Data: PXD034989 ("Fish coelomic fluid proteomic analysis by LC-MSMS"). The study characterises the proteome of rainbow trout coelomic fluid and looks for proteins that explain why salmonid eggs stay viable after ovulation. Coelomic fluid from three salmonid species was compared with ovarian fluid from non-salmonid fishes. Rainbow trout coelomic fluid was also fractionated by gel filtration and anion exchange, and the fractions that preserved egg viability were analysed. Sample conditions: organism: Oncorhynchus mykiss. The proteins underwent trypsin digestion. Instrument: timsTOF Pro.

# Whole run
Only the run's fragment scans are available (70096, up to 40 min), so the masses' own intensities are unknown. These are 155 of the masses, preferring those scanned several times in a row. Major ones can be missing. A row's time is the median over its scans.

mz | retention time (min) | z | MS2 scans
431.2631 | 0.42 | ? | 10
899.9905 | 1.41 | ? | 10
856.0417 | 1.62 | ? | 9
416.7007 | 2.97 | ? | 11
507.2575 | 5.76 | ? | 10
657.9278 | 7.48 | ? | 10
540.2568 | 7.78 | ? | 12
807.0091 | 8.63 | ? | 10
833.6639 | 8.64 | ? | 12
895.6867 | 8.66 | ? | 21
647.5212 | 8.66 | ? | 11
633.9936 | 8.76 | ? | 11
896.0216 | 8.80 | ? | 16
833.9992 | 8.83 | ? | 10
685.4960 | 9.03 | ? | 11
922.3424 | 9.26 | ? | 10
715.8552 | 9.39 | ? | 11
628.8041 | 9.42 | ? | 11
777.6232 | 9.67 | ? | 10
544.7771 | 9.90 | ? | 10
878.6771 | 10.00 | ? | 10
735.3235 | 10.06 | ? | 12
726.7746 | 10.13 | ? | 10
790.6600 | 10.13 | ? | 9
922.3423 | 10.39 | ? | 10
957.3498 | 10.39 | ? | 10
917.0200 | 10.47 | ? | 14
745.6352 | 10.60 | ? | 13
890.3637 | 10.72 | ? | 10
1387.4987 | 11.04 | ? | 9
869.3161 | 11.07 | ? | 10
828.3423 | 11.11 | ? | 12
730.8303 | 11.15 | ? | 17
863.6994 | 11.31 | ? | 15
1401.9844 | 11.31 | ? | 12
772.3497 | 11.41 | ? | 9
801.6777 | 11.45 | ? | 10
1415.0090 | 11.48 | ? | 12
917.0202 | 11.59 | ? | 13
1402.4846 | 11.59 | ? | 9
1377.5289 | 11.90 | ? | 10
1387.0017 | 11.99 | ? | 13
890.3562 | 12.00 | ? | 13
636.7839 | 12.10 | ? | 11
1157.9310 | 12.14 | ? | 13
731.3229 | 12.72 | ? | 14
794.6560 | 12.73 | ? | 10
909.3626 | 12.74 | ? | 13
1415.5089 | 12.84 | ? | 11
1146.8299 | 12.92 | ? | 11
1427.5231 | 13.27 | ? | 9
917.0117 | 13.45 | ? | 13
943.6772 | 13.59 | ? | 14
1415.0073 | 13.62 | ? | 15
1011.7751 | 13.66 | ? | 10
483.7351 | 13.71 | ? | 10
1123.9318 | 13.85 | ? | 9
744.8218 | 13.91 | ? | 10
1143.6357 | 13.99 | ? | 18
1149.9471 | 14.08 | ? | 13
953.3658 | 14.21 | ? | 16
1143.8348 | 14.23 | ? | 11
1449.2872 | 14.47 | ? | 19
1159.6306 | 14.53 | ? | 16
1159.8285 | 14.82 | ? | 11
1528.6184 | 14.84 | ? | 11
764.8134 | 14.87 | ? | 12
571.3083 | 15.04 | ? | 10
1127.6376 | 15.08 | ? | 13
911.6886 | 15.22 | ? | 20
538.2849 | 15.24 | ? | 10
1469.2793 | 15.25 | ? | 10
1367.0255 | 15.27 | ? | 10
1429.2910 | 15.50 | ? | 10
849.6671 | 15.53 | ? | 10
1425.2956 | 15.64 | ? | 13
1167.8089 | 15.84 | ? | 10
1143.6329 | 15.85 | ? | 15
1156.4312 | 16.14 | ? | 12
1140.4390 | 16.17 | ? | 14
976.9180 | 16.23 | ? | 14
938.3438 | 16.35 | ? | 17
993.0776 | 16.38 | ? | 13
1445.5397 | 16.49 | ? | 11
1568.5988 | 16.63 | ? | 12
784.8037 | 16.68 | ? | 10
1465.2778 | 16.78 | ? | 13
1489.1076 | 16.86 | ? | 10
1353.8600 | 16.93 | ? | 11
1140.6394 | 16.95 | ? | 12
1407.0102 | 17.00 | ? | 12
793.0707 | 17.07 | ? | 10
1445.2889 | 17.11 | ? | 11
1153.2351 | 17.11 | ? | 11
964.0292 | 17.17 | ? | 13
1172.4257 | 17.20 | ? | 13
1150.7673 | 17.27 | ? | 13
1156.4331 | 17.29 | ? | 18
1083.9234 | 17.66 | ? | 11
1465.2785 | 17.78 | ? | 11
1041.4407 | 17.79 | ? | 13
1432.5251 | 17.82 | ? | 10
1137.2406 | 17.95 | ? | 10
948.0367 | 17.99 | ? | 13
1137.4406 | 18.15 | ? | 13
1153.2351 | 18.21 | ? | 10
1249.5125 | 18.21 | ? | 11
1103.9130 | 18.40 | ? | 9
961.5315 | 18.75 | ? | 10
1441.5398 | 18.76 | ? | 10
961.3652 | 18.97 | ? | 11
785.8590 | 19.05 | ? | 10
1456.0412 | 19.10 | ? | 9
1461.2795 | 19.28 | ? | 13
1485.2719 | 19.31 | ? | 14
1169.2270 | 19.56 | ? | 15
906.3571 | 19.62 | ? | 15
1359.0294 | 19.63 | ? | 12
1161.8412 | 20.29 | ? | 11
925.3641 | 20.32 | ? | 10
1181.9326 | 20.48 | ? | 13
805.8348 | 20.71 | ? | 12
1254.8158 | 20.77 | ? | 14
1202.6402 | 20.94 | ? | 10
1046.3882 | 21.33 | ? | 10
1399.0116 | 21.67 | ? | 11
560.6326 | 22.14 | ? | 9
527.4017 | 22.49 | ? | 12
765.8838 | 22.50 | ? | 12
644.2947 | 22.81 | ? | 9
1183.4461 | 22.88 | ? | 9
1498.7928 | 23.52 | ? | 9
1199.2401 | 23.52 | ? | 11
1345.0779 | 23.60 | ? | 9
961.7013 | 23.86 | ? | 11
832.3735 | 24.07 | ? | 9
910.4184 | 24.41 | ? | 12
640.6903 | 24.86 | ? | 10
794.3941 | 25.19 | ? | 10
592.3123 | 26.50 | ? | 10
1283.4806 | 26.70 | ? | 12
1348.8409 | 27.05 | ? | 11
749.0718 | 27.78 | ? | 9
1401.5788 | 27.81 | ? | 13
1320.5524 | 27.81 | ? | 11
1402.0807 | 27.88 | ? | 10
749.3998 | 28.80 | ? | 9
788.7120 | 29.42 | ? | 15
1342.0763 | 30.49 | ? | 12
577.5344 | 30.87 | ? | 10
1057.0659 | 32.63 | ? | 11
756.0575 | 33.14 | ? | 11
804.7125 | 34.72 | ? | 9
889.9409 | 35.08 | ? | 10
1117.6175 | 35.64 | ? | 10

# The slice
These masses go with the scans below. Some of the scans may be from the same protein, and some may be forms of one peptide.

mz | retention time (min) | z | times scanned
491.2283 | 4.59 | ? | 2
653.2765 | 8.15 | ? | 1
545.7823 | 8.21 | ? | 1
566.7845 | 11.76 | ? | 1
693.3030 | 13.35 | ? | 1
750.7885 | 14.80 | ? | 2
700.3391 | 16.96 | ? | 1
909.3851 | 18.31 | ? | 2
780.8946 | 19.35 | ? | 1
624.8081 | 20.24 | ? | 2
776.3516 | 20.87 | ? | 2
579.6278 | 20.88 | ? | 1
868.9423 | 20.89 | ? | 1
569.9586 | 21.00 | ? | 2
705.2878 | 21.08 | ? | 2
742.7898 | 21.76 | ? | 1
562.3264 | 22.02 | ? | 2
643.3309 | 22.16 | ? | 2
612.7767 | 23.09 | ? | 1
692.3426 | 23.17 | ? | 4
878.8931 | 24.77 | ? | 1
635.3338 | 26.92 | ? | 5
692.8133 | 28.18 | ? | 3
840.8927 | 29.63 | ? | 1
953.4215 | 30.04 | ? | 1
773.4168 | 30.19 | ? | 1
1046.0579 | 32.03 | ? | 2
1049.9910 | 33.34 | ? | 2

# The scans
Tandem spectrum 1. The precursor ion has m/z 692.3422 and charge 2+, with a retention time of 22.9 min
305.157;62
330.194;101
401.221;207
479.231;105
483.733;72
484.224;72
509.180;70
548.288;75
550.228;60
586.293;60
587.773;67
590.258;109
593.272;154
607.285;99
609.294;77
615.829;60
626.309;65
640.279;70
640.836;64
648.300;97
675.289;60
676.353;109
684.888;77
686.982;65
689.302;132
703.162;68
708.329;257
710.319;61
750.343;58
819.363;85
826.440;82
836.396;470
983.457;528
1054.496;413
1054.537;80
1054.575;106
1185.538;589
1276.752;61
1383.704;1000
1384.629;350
Best match: VVMAFQTQTAC[Carbamidomethyl]K - near certain
Protein: Apolipoprotein M (A0A8C7VQX7, Oncorhynchus mykiss)
Annotated peaks:
ion	m/z
y4	479.23
y5	607.29
y6	708.33
y7	836.40
y8	983.46
y9	1054.50
y10	1185.54
y10++	593.27
b4	401.22
b5	548.29
b6	676.35
y5-NH3	590.26
y7-NH3	819.36

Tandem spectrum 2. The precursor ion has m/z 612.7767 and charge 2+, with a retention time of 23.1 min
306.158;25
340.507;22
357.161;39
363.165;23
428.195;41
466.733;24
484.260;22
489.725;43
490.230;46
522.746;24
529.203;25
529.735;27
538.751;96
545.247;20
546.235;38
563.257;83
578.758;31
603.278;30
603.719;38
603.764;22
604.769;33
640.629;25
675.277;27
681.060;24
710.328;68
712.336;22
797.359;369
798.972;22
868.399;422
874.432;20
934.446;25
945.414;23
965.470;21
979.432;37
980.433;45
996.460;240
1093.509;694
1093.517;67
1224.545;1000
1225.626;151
Best match: MPQASFQEMR - near certain
Protein: Albumin domain-containing protein (gc, A0A8K9Y1B8, Oncorhynchus mykiss)
Annotated peaks:
ion	m/z
y2	306.16
y4	563.26
y5	710.33
y6	797.36
y7	868.40
y8	996.46
y9	1093.51
b3	357.16
b4	428.20
y4-H2O	545.25
y4-NH3	546.24
y8-NH3	979.43
y8-H2O++	489.73
y9-NH3++	538.75
prec-H2O++	603.76
prec	1224.55
internal SFQ	363.17
y8-H2O++ M+1	490.23
y8-NH3 M+1	980.43

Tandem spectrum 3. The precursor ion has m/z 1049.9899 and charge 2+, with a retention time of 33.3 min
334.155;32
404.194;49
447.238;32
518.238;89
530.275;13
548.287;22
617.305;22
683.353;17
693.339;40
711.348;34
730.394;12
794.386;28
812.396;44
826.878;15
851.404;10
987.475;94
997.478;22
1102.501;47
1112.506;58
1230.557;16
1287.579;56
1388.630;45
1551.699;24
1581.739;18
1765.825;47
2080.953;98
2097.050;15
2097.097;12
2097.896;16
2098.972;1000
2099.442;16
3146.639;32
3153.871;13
Best match: FWLTYTGQDPC[Carbamidomethyl]LVNPC[Carbamidomethyl]K - near certain
Protein: trypsin (GSONMT00050264001, A0A060XWZ8, Oncorhynchus mykiss)
Annotated peaks:
ion	m/z
y3	404.19
y4	518.24
y5	617.31
y6	730.39
y8	987.48
y9	1102.50
y10	1230.56
y11	1287.58
y12	1388.63
y13	1551.70
y14++	826.88
y15	1765.83
b2	334.16
b3	447.24
b4	548.29
b5	711.35
b6	812.40
b8	997.48
b9	1112.51
b13	1581.74
b4-H2O	530.28
b5-H2O	693.34
b6-H2O	794.39
b7-H2O	851.40
a5	683.35
prec	2098.97

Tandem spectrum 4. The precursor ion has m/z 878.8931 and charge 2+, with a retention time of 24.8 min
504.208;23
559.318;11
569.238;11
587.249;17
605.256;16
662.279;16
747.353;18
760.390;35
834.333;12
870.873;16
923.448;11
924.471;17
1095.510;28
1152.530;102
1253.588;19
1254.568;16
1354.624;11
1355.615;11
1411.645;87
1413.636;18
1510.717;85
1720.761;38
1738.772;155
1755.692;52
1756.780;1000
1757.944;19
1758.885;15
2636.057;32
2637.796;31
Best match: MDVGTTGGDYSNDVVAR - near certain
Protein: Lysozyme g (lygl1, A0A6P6QQA5, Carassius auratus)
Annotated peaks:
ion	m/z
y5	559.32
y7	760.39
y8	923.45
y10	1095.51
y11	1152.53
y12	1253.59
y13	1354.62
y14	1411.65
y15	1510.72
b5	504.21
b6	605.26
b7	662.28
b9	834.33
y15-NH3++	747.35
b6-H2O	587.25
prec	1756.78

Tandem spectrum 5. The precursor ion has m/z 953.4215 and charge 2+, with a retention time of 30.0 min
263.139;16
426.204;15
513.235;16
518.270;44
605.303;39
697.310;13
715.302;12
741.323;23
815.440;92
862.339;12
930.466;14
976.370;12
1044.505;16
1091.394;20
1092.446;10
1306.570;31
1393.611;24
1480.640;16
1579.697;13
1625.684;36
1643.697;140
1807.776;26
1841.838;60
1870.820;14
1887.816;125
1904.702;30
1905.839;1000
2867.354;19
Best match: VYYSSDM[Oxidation]NDPLSGWQK - near certain
Protein: Receptor-type tyrosine-protein phosphatase F (A0A8K9UWH6, Oncorhynchus mykiss)
Annotated peaks:
ion	m/z
y4	518.27
y5	605.30
y7	815.44
y8	930.47
y9	1044.51
y11	1306.57
y12	1393.61
y12++	697.31
y13	1480.64
y14	1643.70
b2	263.14
b3	426.20
b4	513.24
b6	715.30
b7	862.34
b8	976.37
b9	1091.39
y14-CH4SO	1579.70
y14-H2O	1625.68
prec	1905.84

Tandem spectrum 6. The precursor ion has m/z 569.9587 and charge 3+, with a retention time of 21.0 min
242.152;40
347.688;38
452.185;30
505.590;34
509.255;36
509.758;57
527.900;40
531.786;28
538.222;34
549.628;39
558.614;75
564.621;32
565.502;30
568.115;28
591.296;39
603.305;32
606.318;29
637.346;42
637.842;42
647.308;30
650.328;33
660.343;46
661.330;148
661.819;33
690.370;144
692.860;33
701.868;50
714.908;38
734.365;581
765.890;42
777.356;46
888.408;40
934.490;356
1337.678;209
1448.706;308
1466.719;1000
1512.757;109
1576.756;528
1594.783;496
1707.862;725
Best match: IQEQM[Oxidation]KPFVSDIEK - near certain
Protein: Apolipoprotein A-IV (GSONMT00051732001, A0A060XA94, Oncorhynchus mykiss)
Annotated peaks:
ion	m/z
y5	591.30
y6	690.37
y8	934.49
y9++	531.79
y11	1337.68
y12	1466.72
y13	1594.78
b2	242.15
b8++	509.76
y11-H2O++	660.34
y12-H2O	1448.71
y13-H2O	1576.76
prec	1707.86

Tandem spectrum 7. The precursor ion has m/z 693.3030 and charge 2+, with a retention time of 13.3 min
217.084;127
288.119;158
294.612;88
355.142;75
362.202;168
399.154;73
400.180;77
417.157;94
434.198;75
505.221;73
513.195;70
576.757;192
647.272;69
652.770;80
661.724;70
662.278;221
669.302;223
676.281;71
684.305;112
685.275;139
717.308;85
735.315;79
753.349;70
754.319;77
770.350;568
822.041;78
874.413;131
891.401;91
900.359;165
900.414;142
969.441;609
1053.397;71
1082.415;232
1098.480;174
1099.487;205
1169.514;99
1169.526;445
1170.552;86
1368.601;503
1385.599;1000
Best match: SEAEAQTC[Carbamidomethyl]FNTK - near certain
Protein: Albumin domain-containing protein (gc, A0A8K9Y1B8, Oncorhynchus mykiss)
Annotated peaks:
ion	m/z
y3	362.20
y5	669.30
y6	770.35
y8	969.44
y9	1098.48
y10	1169.53
b2	217.08
b3	288.12
b4	417.16
b7	717.31
y10-NH3++	576.76
b4-H2O	399.15
prec-H2O++	684.31
prec	1385.60
internal AEAQ	400.18
y9 M+1	1099.49

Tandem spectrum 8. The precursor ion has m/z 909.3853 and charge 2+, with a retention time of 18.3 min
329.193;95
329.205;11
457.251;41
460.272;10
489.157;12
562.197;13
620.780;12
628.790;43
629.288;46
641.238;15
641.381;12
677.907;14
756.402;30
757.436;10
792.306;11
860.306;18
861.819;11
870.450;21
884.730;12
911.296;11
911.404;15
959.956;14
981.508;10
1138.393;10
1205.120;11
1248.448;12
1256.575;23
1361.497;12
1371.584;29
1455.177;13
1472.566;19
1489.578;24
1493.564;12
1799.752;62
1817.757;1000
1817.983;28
Best match: TTEDDPC[Carbamidomethyl]ENDALQPGR - near certain
Protein: Fructose-1,6-bisphosphatase 1 (fbp1a, A0A8C7TDL1, Oncorhynchus mykiss)
Annotated peaks:
ion	m/z
y3	329.19
y4	457.25
y6	641.38
y7	756.40
y8	870.45
y11	1256.58
y11++	628.79
y12	1371.58
b5	562.20
b11	1248.45
b12	1361.50
b13	1489.58
b6-H2O	641.24
b13-NH3	1472.57
prec	1817.76
y11++ M+1	629.29

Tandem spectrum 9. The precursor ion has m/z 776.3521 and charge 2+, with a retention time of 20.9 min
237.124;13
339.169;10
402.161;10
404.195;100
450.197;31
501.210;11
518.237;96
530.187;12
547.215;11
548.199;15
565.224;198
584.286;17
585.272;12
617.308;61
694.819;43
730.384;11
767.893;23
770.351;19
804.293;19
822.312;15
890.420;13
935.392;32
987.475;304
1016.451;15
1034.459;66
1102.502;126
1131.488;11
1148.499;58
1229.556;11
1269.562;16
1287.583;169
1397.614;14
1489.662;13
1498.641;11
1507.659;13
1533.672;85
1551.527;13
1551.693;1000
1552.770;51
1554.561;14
Against scan 3, the neutral mass is about 547.28 Da lighter. Recurring here: scan 3's y3, y4, y5, y6, y8, y9 and y11. Moved by the same mass: that scan's b8 to 450.20 (b4 here), b9 to 565.22 (b5 here), b13 to 1034.46 (b9 here).
Best match: YTGQDPC[Carbamidomethyl]LVNPC[Carbamidomethyl]K - near certain
Protein: trypsin (GSONMT00050264001, A0A060XWZ8, Oncorhynchus mykiss)
Annotated peaks:
ion	m/z
y3	404.20
y4	518.24
y5	617.31
y6	730.38
y7	890.42
y8	987.48
y9	1102.50
y11	1287.58
y12++	694.82
b4	450.20
b5	565.22
b7	822.31
b8	935.39
b9	1034.46
b10	1148.50
y4-NH3	501.21
y11-H2O	1269.56
b5-H2O	547.22
b5-NH3	548.20
b7-H2O	804.29
b9-H2O	1016.45
b10-NH3	1131.49
a2	237.12
prec	1551.69
internal TGQD	402.16
internal PC[Carbamidomethyl]LVN	584.29

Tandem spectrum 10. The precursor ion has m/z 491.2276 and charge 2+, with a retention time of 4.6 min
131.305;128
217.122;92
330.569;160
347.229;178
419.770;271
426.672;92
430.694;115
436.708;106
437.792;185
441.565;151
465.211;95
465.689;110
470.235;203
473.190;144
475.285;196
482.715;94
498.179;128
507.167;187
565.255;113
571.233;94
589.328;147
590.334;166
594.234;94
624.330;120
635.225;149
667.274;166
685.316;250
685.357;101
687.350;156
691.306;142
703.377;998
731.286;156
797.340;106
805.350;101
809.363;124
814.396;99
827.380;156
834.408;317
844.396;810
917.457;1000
Best match: M[Oxidation]MNNQLSK - very likely; MM[Oxidation]NNQLSK - long shot
Protein: Lumican (A0A8C7R169, Oncorhynchus mykiss)
Annotated peaks for the first candidate:
ion	m/z
y3	347.23
y4	475.29
y5	589.33
y6	703.38
y7	834.41
b4	507.17
b5	635.23
y6-H2O	685.36
b6-NH3	731.29
prec-NH3++	482.72
internal NNQL	470.24

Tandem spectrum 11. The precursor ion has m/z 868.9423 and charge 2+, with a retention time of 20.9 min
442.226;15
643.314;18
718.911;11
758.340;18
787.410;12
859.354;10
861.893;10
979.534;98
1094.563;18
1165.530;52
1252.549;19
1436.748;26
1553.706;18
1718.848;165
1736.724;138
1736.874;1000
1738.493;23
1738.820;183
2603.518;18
Best match: YHTLQDPQLHDTLR - very likely
Protein: Serpin domain-containing protein (GSONMT00049721001, A0A060X9D3, Oncorhynchus mykiss)
Annotated peaks:
ion	m/z
y8	979.53
y9	1094.56
y12	1436.75
y13++	787.41
b5	643.31
b6	758.34
prec	1736.87

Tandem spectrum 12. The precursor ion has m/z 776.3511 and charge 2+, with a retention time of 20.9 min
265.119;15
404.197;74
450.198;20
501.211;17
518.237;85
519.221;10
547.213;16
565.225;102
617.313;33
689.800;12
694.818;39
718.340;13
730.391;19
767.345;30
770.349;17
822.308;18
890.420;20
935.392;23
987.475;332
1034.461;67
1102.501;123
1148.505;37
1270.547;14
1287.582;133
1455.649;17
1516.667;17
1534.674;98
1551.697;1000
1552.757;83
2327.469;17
The same precursor as scan 9 and at about the same time. Recurring here: that scan's y4, y5, y6, y7, y8, y9, y11 and y12++.
Best match: YTGQDPC[Carbamidomethyl]LVNPC[Carbamidomethyl]K - near certain
Protein: trypsin (GSONMT00050264001, A0A060XWZ8, Oncorhynchus mykiss)
Annotated peaks:
ion	m/z
y3	404.20
y4	518.24
y5	617.31
y6	730.39
y7	890.42
y8	987.48
y9	1102.50
y11	1287.58
y12++	694.82
b2	265.12
b4	450.20
b5	565.23
b7	822.31
b8	935.39
b9	1034.46
b10	1148.51
y4-NH3	501.21
y11-NH3	1270.55
b5-H2O	547.21
prec-H2O++	767.35
prec	1551.70

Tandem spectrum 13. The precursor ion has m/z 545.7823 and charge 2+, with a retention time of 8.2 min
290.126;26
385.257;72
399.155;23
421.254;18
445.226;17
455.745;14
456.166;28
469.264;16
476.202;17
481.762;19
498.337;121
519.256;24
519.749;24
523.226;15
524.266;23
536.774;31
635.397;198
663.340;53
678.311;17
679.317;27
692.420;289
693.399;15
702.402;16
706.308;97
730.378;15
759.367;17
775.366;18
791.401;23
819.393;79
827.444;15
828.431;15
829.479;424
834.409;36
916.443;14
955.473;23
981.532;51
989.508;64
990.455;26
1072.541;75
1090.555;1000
Best match: TC[Carbamidomethyl]HGHLLPR - near certain
Protein: NAD(P)(+)--arginine ADP-ribosyltransferase (LOC110534351, A0A8C7P647, Oncorhynchus mykiss)
Annotated peaks:
ion	m/z
y3	385.26
y4	498.34
y5	635.40
y6	692.42
y7	829.48
y8	989.51
b4	456.17
b6	706.31
b7	819.39
b8	916.44
a6	678.31
a7	791.40
prec-H2O++	536.77
prec	1090.56
internal GHLL	421.25

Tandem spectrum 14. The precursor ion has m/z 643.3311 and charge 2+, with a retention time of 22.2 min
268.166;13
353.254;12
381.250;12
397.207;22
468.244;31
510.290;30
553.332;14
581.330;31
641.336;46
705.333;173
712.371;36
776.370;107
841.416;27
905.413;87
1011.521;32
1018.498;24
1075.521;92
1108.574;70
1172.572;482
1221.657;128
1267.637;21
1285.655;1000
Best match: IPGLEAPM[Oxidation]SQAR - near certain
Protein: trypsin (GSONMT00050264001, A0A060XWZ8, Oncorhynchus mykiss)
Annotated peaks:
ion	m/z
y6	705.33
y7	776.37
y8	905.41
y9	1018.50
y10	1075.52
y11	1172.57
b3	268.17
b4	381.25
b5	510.29
b6	581.33
y6-CH4SO	641.34
y7-CH4SO	712.37
y8-CH4SO	841.42
y10-CH4SO	1011.52
y11-CH4SO	1108.57
a4	353.25
a6	553.33
prec	1285.66
internal PGLE	397.21
internal PGLEA	468.24

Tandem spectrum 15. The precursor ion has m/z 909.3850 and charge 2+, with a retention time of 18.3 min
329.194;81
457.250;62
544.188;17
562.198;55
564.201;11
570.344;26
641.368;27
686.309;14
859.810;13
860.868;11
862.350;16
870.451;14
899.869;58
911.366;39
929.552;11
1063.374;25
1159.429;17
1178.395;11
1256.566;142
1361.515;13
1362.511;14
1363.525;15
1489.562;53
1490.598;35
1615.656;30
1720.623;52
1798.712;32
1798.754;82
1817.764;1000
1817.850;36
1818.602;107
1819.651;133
The same precursor as scan 8 and at about the same time. The peaks in common include that scan's b5, b12, b13, y3, y4, y6, y8 and y11.
Best match: TTEDDPC[Carbamidomethyl]ENDALQPGR - near certain
Protein: Fructose-1,6-bisphosphatase 1 (fbp1a, A0A8C7TDL1, Oncorhynchus mykiss)
Annotated peaks:
ion	m/z
y3	329.19
y4	457.25
y5	570.34
y6	641.37
y8	870.45
y11	1256.57
y12++	686.31
y14	1615.66
b5	562.20
b12	1361.52
b13	1489.56
b5-H2O	544.19
prec	1817.76
b12 M+1	1362.51
b12 M+2	1363.53

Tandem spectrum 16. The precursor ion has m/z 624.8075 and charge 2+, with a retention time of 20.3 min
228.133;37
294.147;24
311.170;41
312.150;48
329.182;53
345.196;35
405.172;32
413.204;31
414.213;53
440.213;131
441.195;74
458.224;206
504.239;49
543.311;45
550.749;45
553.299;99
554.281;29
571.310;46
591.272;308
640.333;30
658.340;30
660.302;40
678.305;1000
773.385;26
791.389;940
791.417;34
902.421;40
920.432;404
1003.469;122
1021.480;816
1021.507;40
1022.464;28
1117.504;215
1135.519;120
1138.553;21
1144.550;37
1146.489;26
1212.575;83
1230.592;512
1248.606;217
Best match: LNTELSSVDDR - near certain
Protein: NAD(P)(+)--arginine ADP-ribosyltransferase (LOC110534351, A0A8C7P647, Oncorhynchus mykiss)
Annotated peaks:
ion	m/z
y3	405.17
y4	504.24
y5	591.27
y6	678.31
y7	791.39
y8	920.43
y9	1021.48
y10	1135.52
b2	228.13
b3	329.18
b4	458.22
b5	571.31
b6	658.34
y7-H2O	773.39
y8-H2O	902.42
y9-H2O	1003.47
y10-H2O	1117.50
b3-H2O	311.17
b4-H2O	440.21
b4-NH3	441.20
b5-H2O	553.30
b5-NH3	554.28
b6-H2O	640.33
a5	543.31
prec	1248.61

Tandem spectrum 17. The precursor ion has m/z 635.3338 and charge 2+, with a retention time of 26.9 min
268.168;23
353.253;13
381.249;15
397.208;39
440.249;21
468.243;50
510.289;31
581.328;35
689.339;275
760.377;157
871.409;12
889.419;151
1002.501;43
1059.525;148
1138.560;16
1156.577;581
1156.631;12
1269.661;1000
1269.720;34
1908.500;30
Relative to scan 14, the neutral mass is about 15.99 Da lighter. Shared peaks include scan 14's b3, b4, b5 and b6. Moved by the same mass: that scan's y6 to 689.34, y7 to 760.38, y8 to 889.42, y9 to 1002.50, y10 to 1059.53.
Best match: IPGLEAPMSQAR - near certain
Protein: trypsin (GSONMT00050264001, A0A060XWZ8, Oncorhynchus mykiss)
Annotated peaks:
ion	m/z
y6	689.34
y7	760.38
y8	889.42
y9	1002.50
y10	1059.53
y11	1156.58
b3	268.17
b4	381.25
b5	510.29
b6	581.33
y8-H2O	871.41
y11-H2O	1138.56
a4	353.25
prec	1269.66
internal PGLE	397.21
internal PGLEA	468.24

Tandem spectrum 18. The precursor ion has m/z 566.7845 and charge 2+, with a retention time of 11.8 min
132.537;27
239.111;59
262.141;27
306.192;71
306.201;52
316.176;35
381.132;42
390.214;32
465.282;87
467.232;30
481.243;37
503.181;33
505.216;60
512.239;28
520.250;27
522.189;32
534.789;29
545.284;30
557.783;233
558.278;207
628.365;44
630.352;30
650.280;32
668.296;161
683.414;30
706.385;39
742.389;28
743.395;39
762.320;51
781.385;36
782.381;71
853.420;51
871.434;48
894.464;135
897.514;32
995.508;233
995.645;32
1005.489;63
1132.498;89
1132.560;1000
Best match: HTLIYNEDK - near certain
Protein: Low density lipoprotein receptor b (A0A8K9UGK3, Oncorhynchus mykiss)
Annotated peaks:
ion	m/z
y2	262.14
y4	505.22
y5	668.30
y6	781.39
y7	894.46
y8	995.51
b2	239.11
b4	465.28
b6	742.39
b7	871.43
y5-H2O	650.28
b7-H2O	853.42
prec-H2O++	557.78
prec-NH3++	558.28
prec	1132.56

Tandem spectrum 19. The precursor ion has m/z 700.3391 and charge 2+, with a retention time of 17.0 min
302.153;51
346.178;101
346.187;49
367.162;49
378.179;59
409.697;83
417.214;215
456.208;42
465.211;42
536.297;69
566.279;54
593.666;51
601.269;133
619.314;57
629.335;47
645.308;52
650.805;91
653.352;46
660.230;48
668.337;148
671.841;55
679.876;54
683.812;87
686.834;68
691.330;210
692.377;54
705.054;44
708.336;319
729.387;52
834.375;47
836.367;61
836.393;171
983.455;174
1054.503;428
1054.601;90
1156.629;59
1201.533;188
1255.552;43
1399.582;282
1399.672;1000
Compared with scan 1, the neutral mass is about 15.99 Da heavier. Recurring here: that scan's y6, y7, y8 and y9. Moved by the same mass, divided by the ion's charge: that scan's b4 to 417.21, y10 to 1201.53, y10++ to 601.27.
Best match: VVM[Oxidation]AFQTQTAC[Carbamidomethyl]K - near certain
Protein: Apolipoprotein M (A0A8C7VQX7, Oncorhynchus mykiss)
Annotated peaks:
ion	m/z
y3	378.18
y6	708.34
y7	836.39
y8	983.46
y9	1054.50
y10	1201.53
y10++	601.27
y11++	650.81
b3	346.18
b4	417.21
y7-H2O++	409.70
b7-CH4SO	729.39
prec-CH4SO++	668.34
prec-H2O++	691.33
prec	1399.67

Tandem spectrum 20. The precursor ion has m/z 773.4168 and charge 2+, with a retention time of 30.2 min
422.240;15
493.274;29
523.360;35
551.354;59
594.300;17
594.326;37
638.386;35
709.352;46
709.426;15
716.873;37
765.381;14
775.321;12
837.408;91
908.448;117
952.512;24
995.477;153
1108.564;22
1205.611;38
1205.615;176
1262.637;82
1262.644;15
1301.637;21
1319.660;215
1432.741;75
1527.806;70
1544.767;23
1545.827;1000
Best match: LLGGPLSAQDTAFQK - near certain
Protein: Carboxylic ester hydrolase (si:ch211-71n6.4, A0A8C7PAC4, Oncorhynchus mykiss)
Annotated peaks:
ion	m/z
y3	422.24
y4	493.27
y5	594.33
y6	709.35
y7	837.41
y8	908.45
y9	995.48
y10	1108.56
y11	1205.62
y12	1262.64
y13	1319.66
y14	1432.74
y14++	716.87
b6	551.35
b7	638.39
b8	709.43
b10	952.51
y11-H2O++	594.30
y13-H2O	1301.64
a6	523.36
prec	1545.83

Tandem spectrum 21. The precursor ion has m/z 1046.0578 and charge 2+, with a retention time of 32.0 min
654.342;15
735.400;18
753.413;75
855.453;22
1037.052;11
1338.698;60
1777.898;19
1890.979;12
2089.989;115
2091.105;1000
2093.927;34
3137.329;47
Best match: VTLGPDAVPIC[Carbamidomethyl]LPQQHFAK - very likely
Protein: trypsin (GSONMT00050264001, A0A060XWZ8, Oncorhynchus mykiss)
Annotated peaks:
ion	m/z
y7	855.45
y11	1338.70
y16	1777.90
y17	1890.98
b7	654.34
b8	753.41
b8-H2O	735.40
prec-H2O++	1037.05
prec	2091.11

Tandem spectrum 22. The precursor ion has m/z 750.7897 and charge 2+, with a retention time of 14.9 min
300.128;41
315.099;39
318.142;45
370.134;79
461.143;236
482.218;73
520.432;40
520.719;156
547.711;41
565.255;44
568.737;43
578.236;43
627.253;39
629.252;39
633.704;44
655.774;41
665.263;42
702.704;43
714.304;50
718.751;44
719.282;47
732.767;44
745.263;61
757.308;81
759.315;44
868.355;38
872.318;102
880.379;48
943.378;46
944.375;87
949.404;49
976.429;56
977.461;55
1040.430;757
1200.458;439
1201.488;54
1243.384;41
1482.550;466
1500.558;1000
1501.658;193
Best match: DGQC[Carbamidomethyl]PGEQM[Oxidation]C[Carbamidomethyl]FR - near certain
Protein: WAP domain-containing protein (A0A8C7M6I9, Oncorhynchus mykiss)
Annotated peaks:
ion	m/z
y3	482.22
y4	629.25
y5	757.31
y7	943.38
y8	1040.43
y8++	520.72
y9	1200.46
b4	461.14
b8	872.32
y4-CH4SO	565.26
y6-H2O	868.36
y8-CH4SO	976.43
prec	1500.56

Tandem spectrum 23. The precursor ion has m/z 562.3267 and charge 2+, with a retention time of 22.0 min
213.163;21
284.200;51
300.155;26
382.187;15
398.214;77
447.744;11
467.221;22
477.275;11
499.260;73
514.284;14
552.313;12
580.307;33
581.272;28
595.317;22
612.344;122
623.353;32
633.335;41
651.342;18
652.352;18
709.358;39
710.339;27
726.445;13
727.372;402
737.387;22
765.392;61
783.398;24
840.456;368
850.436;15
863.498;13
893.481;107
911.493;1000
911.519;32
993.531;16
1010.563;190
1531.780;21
Best match: LVAIDLTHNK - near certain
Protein: Lumican (A0A8C7R169, Oncorhynchus mykiss)
Annotated peaks:
ion	m/z
y3	398.21
y4	499.26
y5	612.34
y6	727.37
y7	840.46
y8	911.49
y9	1010.56
b3	284.20
b7	726.45
b8	863.50
y5-NH3	595.32
y6-H2O	709.36
y6-NH3	710.34
y8-H2O	893.48
y9-NH3	993.53
internal AID	300.16
internal DLTH	467.22

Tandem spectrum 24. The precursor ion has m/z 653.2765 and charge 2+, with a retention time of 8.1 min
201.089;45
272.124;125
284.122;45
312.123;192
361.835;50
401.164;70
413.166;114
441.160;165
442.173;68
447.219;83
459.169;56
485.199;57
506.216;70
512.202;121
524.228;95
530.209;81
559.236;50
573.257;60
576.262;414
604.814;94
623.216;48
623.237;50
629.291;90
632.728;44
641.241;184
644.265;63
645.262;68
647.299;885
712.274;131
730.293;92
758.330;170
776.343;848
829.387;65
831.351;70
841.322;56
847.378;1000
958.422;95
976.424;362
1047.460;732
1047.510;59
Best match: EEAEAEAEQDGK - near certain
Protein: NAD(P)(+)--arginine ADP-ribosyltransferase (LOC110534351, A0A8C7P647, Oncorhynchus mykiss)
Annotated peaks:
ion	m/z
y4	447.22
y5	576.26
y6	647.30
y7	776.34
y8	847.38
y9	976.42
y10	1047.46
y10++	524.23
b4	459.17
b5	530.21
b7	730.29
y5-NH3	559.24
y6-H2O	629.29
y7-H2O	758.33
y9-H2O	958.42
b3-H2O	312.12
b4-H2O	441.16
b5-H2O	512.20
b6-H2O	641.24
b7-H2O	712.27
b8-H2O	841.32
prec-H2O++	644.27
internal EA	201.09
internal AEA	272.12
internal EAEA	401.16

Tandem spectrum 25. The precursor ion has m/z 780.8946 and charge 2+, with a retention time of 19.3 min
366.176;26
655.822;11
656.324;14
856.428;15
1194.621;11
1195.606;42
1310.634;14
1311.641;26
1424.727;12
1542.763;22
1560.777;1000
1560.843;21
Best match: HLDPLETHDTLNR - very likely
Protein: Apolipoprotein M (A0A8C7VQX7, Oncorhynchus mykiss)
Annotated peaks:
ion	m/z
y7	856.43
y10	1195.61
y11	1310.63
y11++	655.82
b3	366.18
prec	1560.78
y11++ M+1	656.32

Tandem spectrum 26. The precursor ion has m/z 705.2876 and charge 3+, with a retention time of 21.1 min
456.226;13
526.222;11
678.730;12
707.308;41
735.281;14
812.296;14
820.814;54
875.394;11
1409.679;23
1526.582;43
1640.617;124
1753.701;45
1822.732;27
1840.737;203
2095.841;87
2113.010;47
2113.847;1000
Best match: C[Carbamidomethyl]LSLNGEC[Carbamidomethyl]EHFC[Carbamidomethyl]NSSGSR - very likely
Protein: trypsin (GSONMT00050264001, A0A060XWZ8, Oncorhynchus mykiss)
Annotated peaks:
ion	m/z
y9++	526.22
y12++	735.28
y13	1526.58
y14	1640.62
y14++	820.81
y15	1753.70
y16	1840.74
y14-NH3++	812.30
y16-H2O	1822.73
b4-H2O	456.23
prec	2113.85

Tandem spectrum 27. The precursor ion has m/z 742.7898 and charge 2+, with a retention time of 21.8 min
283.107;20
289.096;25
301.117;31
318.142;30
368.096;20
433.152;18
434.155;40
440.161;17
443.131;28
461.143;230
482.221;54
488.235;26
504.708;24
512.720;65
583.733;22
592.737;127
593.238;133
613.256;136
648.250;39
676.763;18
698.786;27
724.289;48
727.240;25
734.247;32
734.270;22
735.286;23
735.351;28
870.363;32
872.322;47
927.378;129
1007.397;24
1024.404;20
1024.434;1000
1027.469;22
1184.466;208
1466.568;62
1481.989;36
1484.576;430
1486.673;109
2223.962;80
Against scan 22, the neutral mass is about 16.00 Da lighter. Recurring here: scan 22's b4, b8 and y3. Shifted by that mass, divided by the ion's charge: that scan's y4 to 613.26, y7 to 927.38, y8 to 1024.43, y8++ to 512.72, y9 to 1184.47.
Best match: DGQC[Carbamidomethyl]PGEQMC[Carbamidomethyl]FR - near certain
Protein: WAP domain-containing protein (A0A8C7M6I9, Oncorhynchus mykiss)
Annotated peaks:
ion	m/z
y3	482.22
y4	613.26
y6	870.36
y7	927.38
y8	1024.43
y8++	512.72
y9	1184.47
y9++	592.74
b3	301.12
b4	461.14
b8	872.32
y5-NH3	724.29
y8-NH3	1007.40
y9-H2O++	583.73
y10-NH3++	648.25
y11-NH3++	676.76
b3-H2O	283.11
b4-H2O	443.13
b7-NH3	727.24
a4	433.15
prec-NH3++	734.27
prec	1484.58
internal QC[Carbamidomethyl]	289.10
y9++ M+1	593.24

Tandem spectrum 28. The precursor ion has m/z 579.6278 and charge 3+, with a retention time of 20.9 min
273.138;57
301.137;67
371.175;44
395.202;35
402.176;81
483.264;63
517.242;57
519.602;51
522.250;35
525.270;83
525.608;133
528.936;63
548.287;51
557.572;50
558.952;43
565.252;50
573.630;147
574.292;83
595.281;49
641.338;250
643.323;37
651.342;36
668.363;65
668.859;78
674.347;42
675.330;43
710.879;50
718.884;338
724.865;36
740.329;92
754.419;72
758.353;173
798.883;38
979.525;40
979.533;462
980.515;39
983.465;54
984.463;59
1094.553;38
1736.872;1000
The same neutral mass as scan 11, in a different charge state and at about the same time. Recurring here: scan 11's b5, b6, y8 and y9.
Best match: YHTLQDPQLHDTLR - very likely
Protein: Serpin domain-containing protein (GSONMT00049721001, A0A060X9D3, Oncorhynchus mykiss)
Annotated peaks:
ion	m/z
y5	641.34
y6	754.42
y8	979.53
y9	1094.55
y11++	668.36
y12++	718.88
b3	402.18
b5	643.32
b6	758.35
b8	983.47
b6-H2O	740.33
a2	273.14
prec-H2O+++	573.63
prec	1736.87
y11++ M+1	668.86
b8 M+1	984.46

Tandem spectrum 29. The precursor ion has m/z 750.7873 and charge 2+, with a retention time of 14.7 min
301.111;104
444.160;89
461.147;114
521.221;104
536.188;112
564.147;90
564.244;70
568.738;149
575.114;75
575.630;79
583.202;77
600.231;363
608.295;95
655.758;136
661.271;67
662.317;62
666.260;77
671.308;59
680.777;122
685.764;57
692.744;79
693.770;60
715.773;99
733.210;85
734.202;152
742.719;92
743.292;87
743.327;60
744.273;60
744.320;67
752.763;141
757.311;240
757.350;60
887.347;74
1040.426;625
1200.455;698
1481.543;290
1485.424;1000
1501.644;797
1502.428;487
Same precursor as scan 22 and at about the same time. Recurring here: scan 22's b4, y5, y8 and y9.
Best match: DGQC[Carbamidomethyl]PGEQM[Oxidation]C[Carbamidomethyl]FR - very likely
Protein: WAP domain-containing protein (A0A8C7M6I9, Oncorhynchus mykiss)
Annotated peaks:
ion	m/z
y5	757.31
y8	1040.43
y9	1200.46
b3	301.11
b4	461.15
b7	744.27
y10-H2O++	655.76
internal QM[Oxidation]C[Carbamidomethyl]F	583.20

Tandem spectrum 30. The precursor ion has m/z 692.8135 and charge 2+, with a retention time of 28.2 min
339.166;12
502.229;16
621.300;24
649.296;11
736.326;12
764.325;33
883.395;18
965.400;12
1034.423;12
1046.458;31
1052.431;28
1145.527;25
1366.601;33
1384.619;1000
Best match: LYSQEDDNSWK - likely
Protein: Shootin-1-like (shtn2, A0A8C9ZA98, Sander lucioperca), if the peptide is right
Annotated peaks:
ion	m/z
y5	649.30
y6	764.33
b5	621.30
b6	736.33
b8	965.40
b9	1052.43
b9-H2O	1034.42
prec	1384.62

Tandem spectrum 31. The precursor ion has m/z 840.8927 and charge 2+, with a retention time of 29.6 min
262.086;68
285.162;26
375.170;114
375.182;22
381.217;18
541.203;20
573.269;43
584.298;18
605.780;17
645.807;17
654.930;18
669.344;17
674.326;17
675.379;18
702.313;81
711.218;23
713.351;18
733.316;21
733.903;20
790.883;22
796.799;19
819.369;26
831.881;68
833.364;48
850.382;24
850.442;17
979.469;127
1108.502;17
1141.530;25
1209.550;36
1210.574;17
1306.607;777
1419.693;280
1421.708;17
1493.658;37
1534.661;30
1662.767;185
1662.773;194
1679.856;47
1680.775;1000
Best match: TC[Carbamidomethyl]LPTEFSC[Carbamidomethyl]GGPLNK - very likely
Protein: Low density lipoprotein receptor b (A0A8K9UGK3, Oncorhynchus mykiss)
Annotated peaks:
ion	m/z
y9	979.47
y10	1108.50
y11	1209.55
y12	1306.61
y13	1419.69
b2	262.09
b3	375.17
b5	573.27
b6	702.31
b14	1534.66
prec-H2O++	831.88
prec	1680.78

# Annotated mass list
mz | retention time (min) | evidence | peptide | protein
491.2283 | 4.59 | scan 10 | M[Oxidation]MNNQLSK (site uncertain) | Lumican (A0A8C7R169)
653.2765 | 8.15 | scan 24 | EEAEAEAEQDGK | NAD(P)(+)--arginine ADP-ribosyltransferase (A0A8C7P647)
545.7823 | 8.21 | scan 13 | TC[Carbamidomethyl]HGHLLPR | NAD(P)(+)--arginine ADP-ribosyltransferase (A0A8C7P647)
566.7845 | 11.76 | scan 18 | HTLIYNEDK | Low density lipoprotein receptor b (A0A8K9UGK3)
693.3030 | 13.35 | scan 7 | SEAEAQTC[Carbamidomethyl]FNTK | Albumin domain-containing protein (A0A8K9Y1B8)
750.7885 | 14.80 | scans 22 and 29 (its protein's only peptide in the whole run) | DGQC[Carbamidomethyl]PGEQM[Oxidation]C[Carbamidomethyl]FR | WAP domain-containing protein (A0A8C7M6I9) (rests on one peptide)
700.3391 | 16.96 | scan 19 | VVM[Oxidation]AFQTQTAC[Carbamidomethyl]K | Apolipoprotein M (A0A8C7VQX7)
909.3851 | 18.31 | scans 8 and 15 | TTEDDPC[Carbamidomethyl]ENDALQPGR | fbp1a
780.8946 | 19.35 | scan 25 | HLDPLETHDTLNR | Apolipoprotein M (A0A8C7VQX7)
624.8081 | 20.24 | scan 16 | LNTELSSVDDR | NAD(P)(+)--arginine ADP-ribosyltransferase (A0A8C7P647)
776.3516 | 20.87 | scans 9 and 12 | YTGQDPC[Carbamidomethyl]LVNPC[Carbamidomethyl]K | trypsin (A0A060XWZ8)
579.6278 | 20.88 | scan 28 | YHTLQDPQLHDTLR | Serpin domain-containing protein (A0A060X9D3)
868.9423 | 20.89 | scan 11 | YHTLQDPQLHDTLR | Serpin domain-containing protein (A0A060X9D3)
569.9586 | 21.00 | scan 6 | IQEQM[Oxidation]KPFVSDIEK | Apolipoprotein A-IV (A0A060XA94)
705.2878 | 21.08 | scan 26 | C[Carbamidomethyl]LSLNGEC[Carbamidomethyl]EHFC[Carbamidomethyl]NSSGSR | trypsin (A0A060XWZ8)
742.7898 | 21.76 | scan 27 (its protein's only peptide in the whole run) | DGQC[Carbamidomethyl]PGEQMC[Carbamidomethyl]FR | WAP domain-containing protein (A0A8C7M6I9) (rests on one peptide)
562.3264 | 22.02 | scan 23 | LVAIDLTHNK | Lumican (A0A8C7R169)
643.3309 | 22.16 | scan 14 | IPGLEAPM[Oxidation]SQAR | trypsin (A0A060XWZ8)
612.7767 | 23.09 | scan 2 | MPQASFQEMR | Albumin domain-containing protein (A0A8K9Y1B8)
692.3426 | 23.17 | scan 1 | VVMAFQTQTAC[Carbamidomethyl]K | Apolipoprotein M (A0A8C7VQX7)
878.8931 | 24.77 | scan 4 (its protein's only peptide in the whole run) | MDVGTTGGDYSNDVVAR | lygl1 (rests on one peptide)
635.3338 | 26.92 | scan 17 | IPGLEAPMSQAR | trypsin (A0A060XWZ8)
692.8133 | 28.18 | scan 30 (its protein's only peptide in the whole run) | LYSQEDDNSWK (uncertain) | shtn2, if the peptide is right (rests on one peptide)
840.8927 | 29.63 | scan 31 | TC[Carbamidomethyl]LPTEFSC[Carbamidomethyl]GGPLNK | Low density lipoprotein receptor b (A0A8K9UGK3)
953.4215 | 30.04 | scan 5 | VYYSSDM[Oxidation]NDPLSGWQK | Receptor-type tyrosine-protein phosphatase F (A0A8K9UWH6)
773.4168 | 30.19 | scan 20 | LLGGPLSAQDTAFQK | si:ch211-71n6.4
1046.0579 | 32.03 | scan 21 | VTLGPDAVPIC[Carbamidomethyl]LPQQHFAK | trypsin (A0A060XWZ8)
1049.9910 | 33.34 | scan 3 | FWLTYTGQDPC[Carbamidomethyl]LVNPC[Carbamidomethyl]K | trypsin (A0A060XWZ8)

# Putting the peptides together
- Scans 1, 19 and 25: 2 peptides of Apolipoprotein M (A0A8C7VQX7, Oncorhynchus mykiss). These scans cover residues 105-117 and 132-143 of its 163 residues.
- Scans 2 and 7: 2 peptides of Albumin domain-containing protein (gc, A0A8K9Y1B8, Oncorhynchus mykiss). These scans cover residues 188-199 and 241-250 of its 608 residues.
- Scans 3, 9, 12, 14, 17, 21 and 26: 5 peptides of trypsin (GSONMT00050264001, A0A060XWZ8, Oncorhynchus mykiss). These scans cover residues 77-93, 128-145, 174-185 and 286-304 of its 735 residues.
- Scans 10 and 23: 2 peptides of Lumican (A0A8C7R169, Oncorhynchus mykiss). These scans cover residues 185-192 and 229-238 of its 381 residues.
- Scans 13, 16 and 24: 3 peptides of NAD(P)(+)--arginine ADP-ribosyltransferase (LOC110534351, A0A8C7P647, Oncorhynchus mykiss). These scans cover residues 60-70, 176-187 and 233-241 of its 302 residues.
- Scans 18 and 31: 2 peptides of Low density lipoprotein receptor b (A0A8K9UGK3, Oncorhynchus mykiss). These scans cover residues 72-86 and 602-610 of its 910 residues.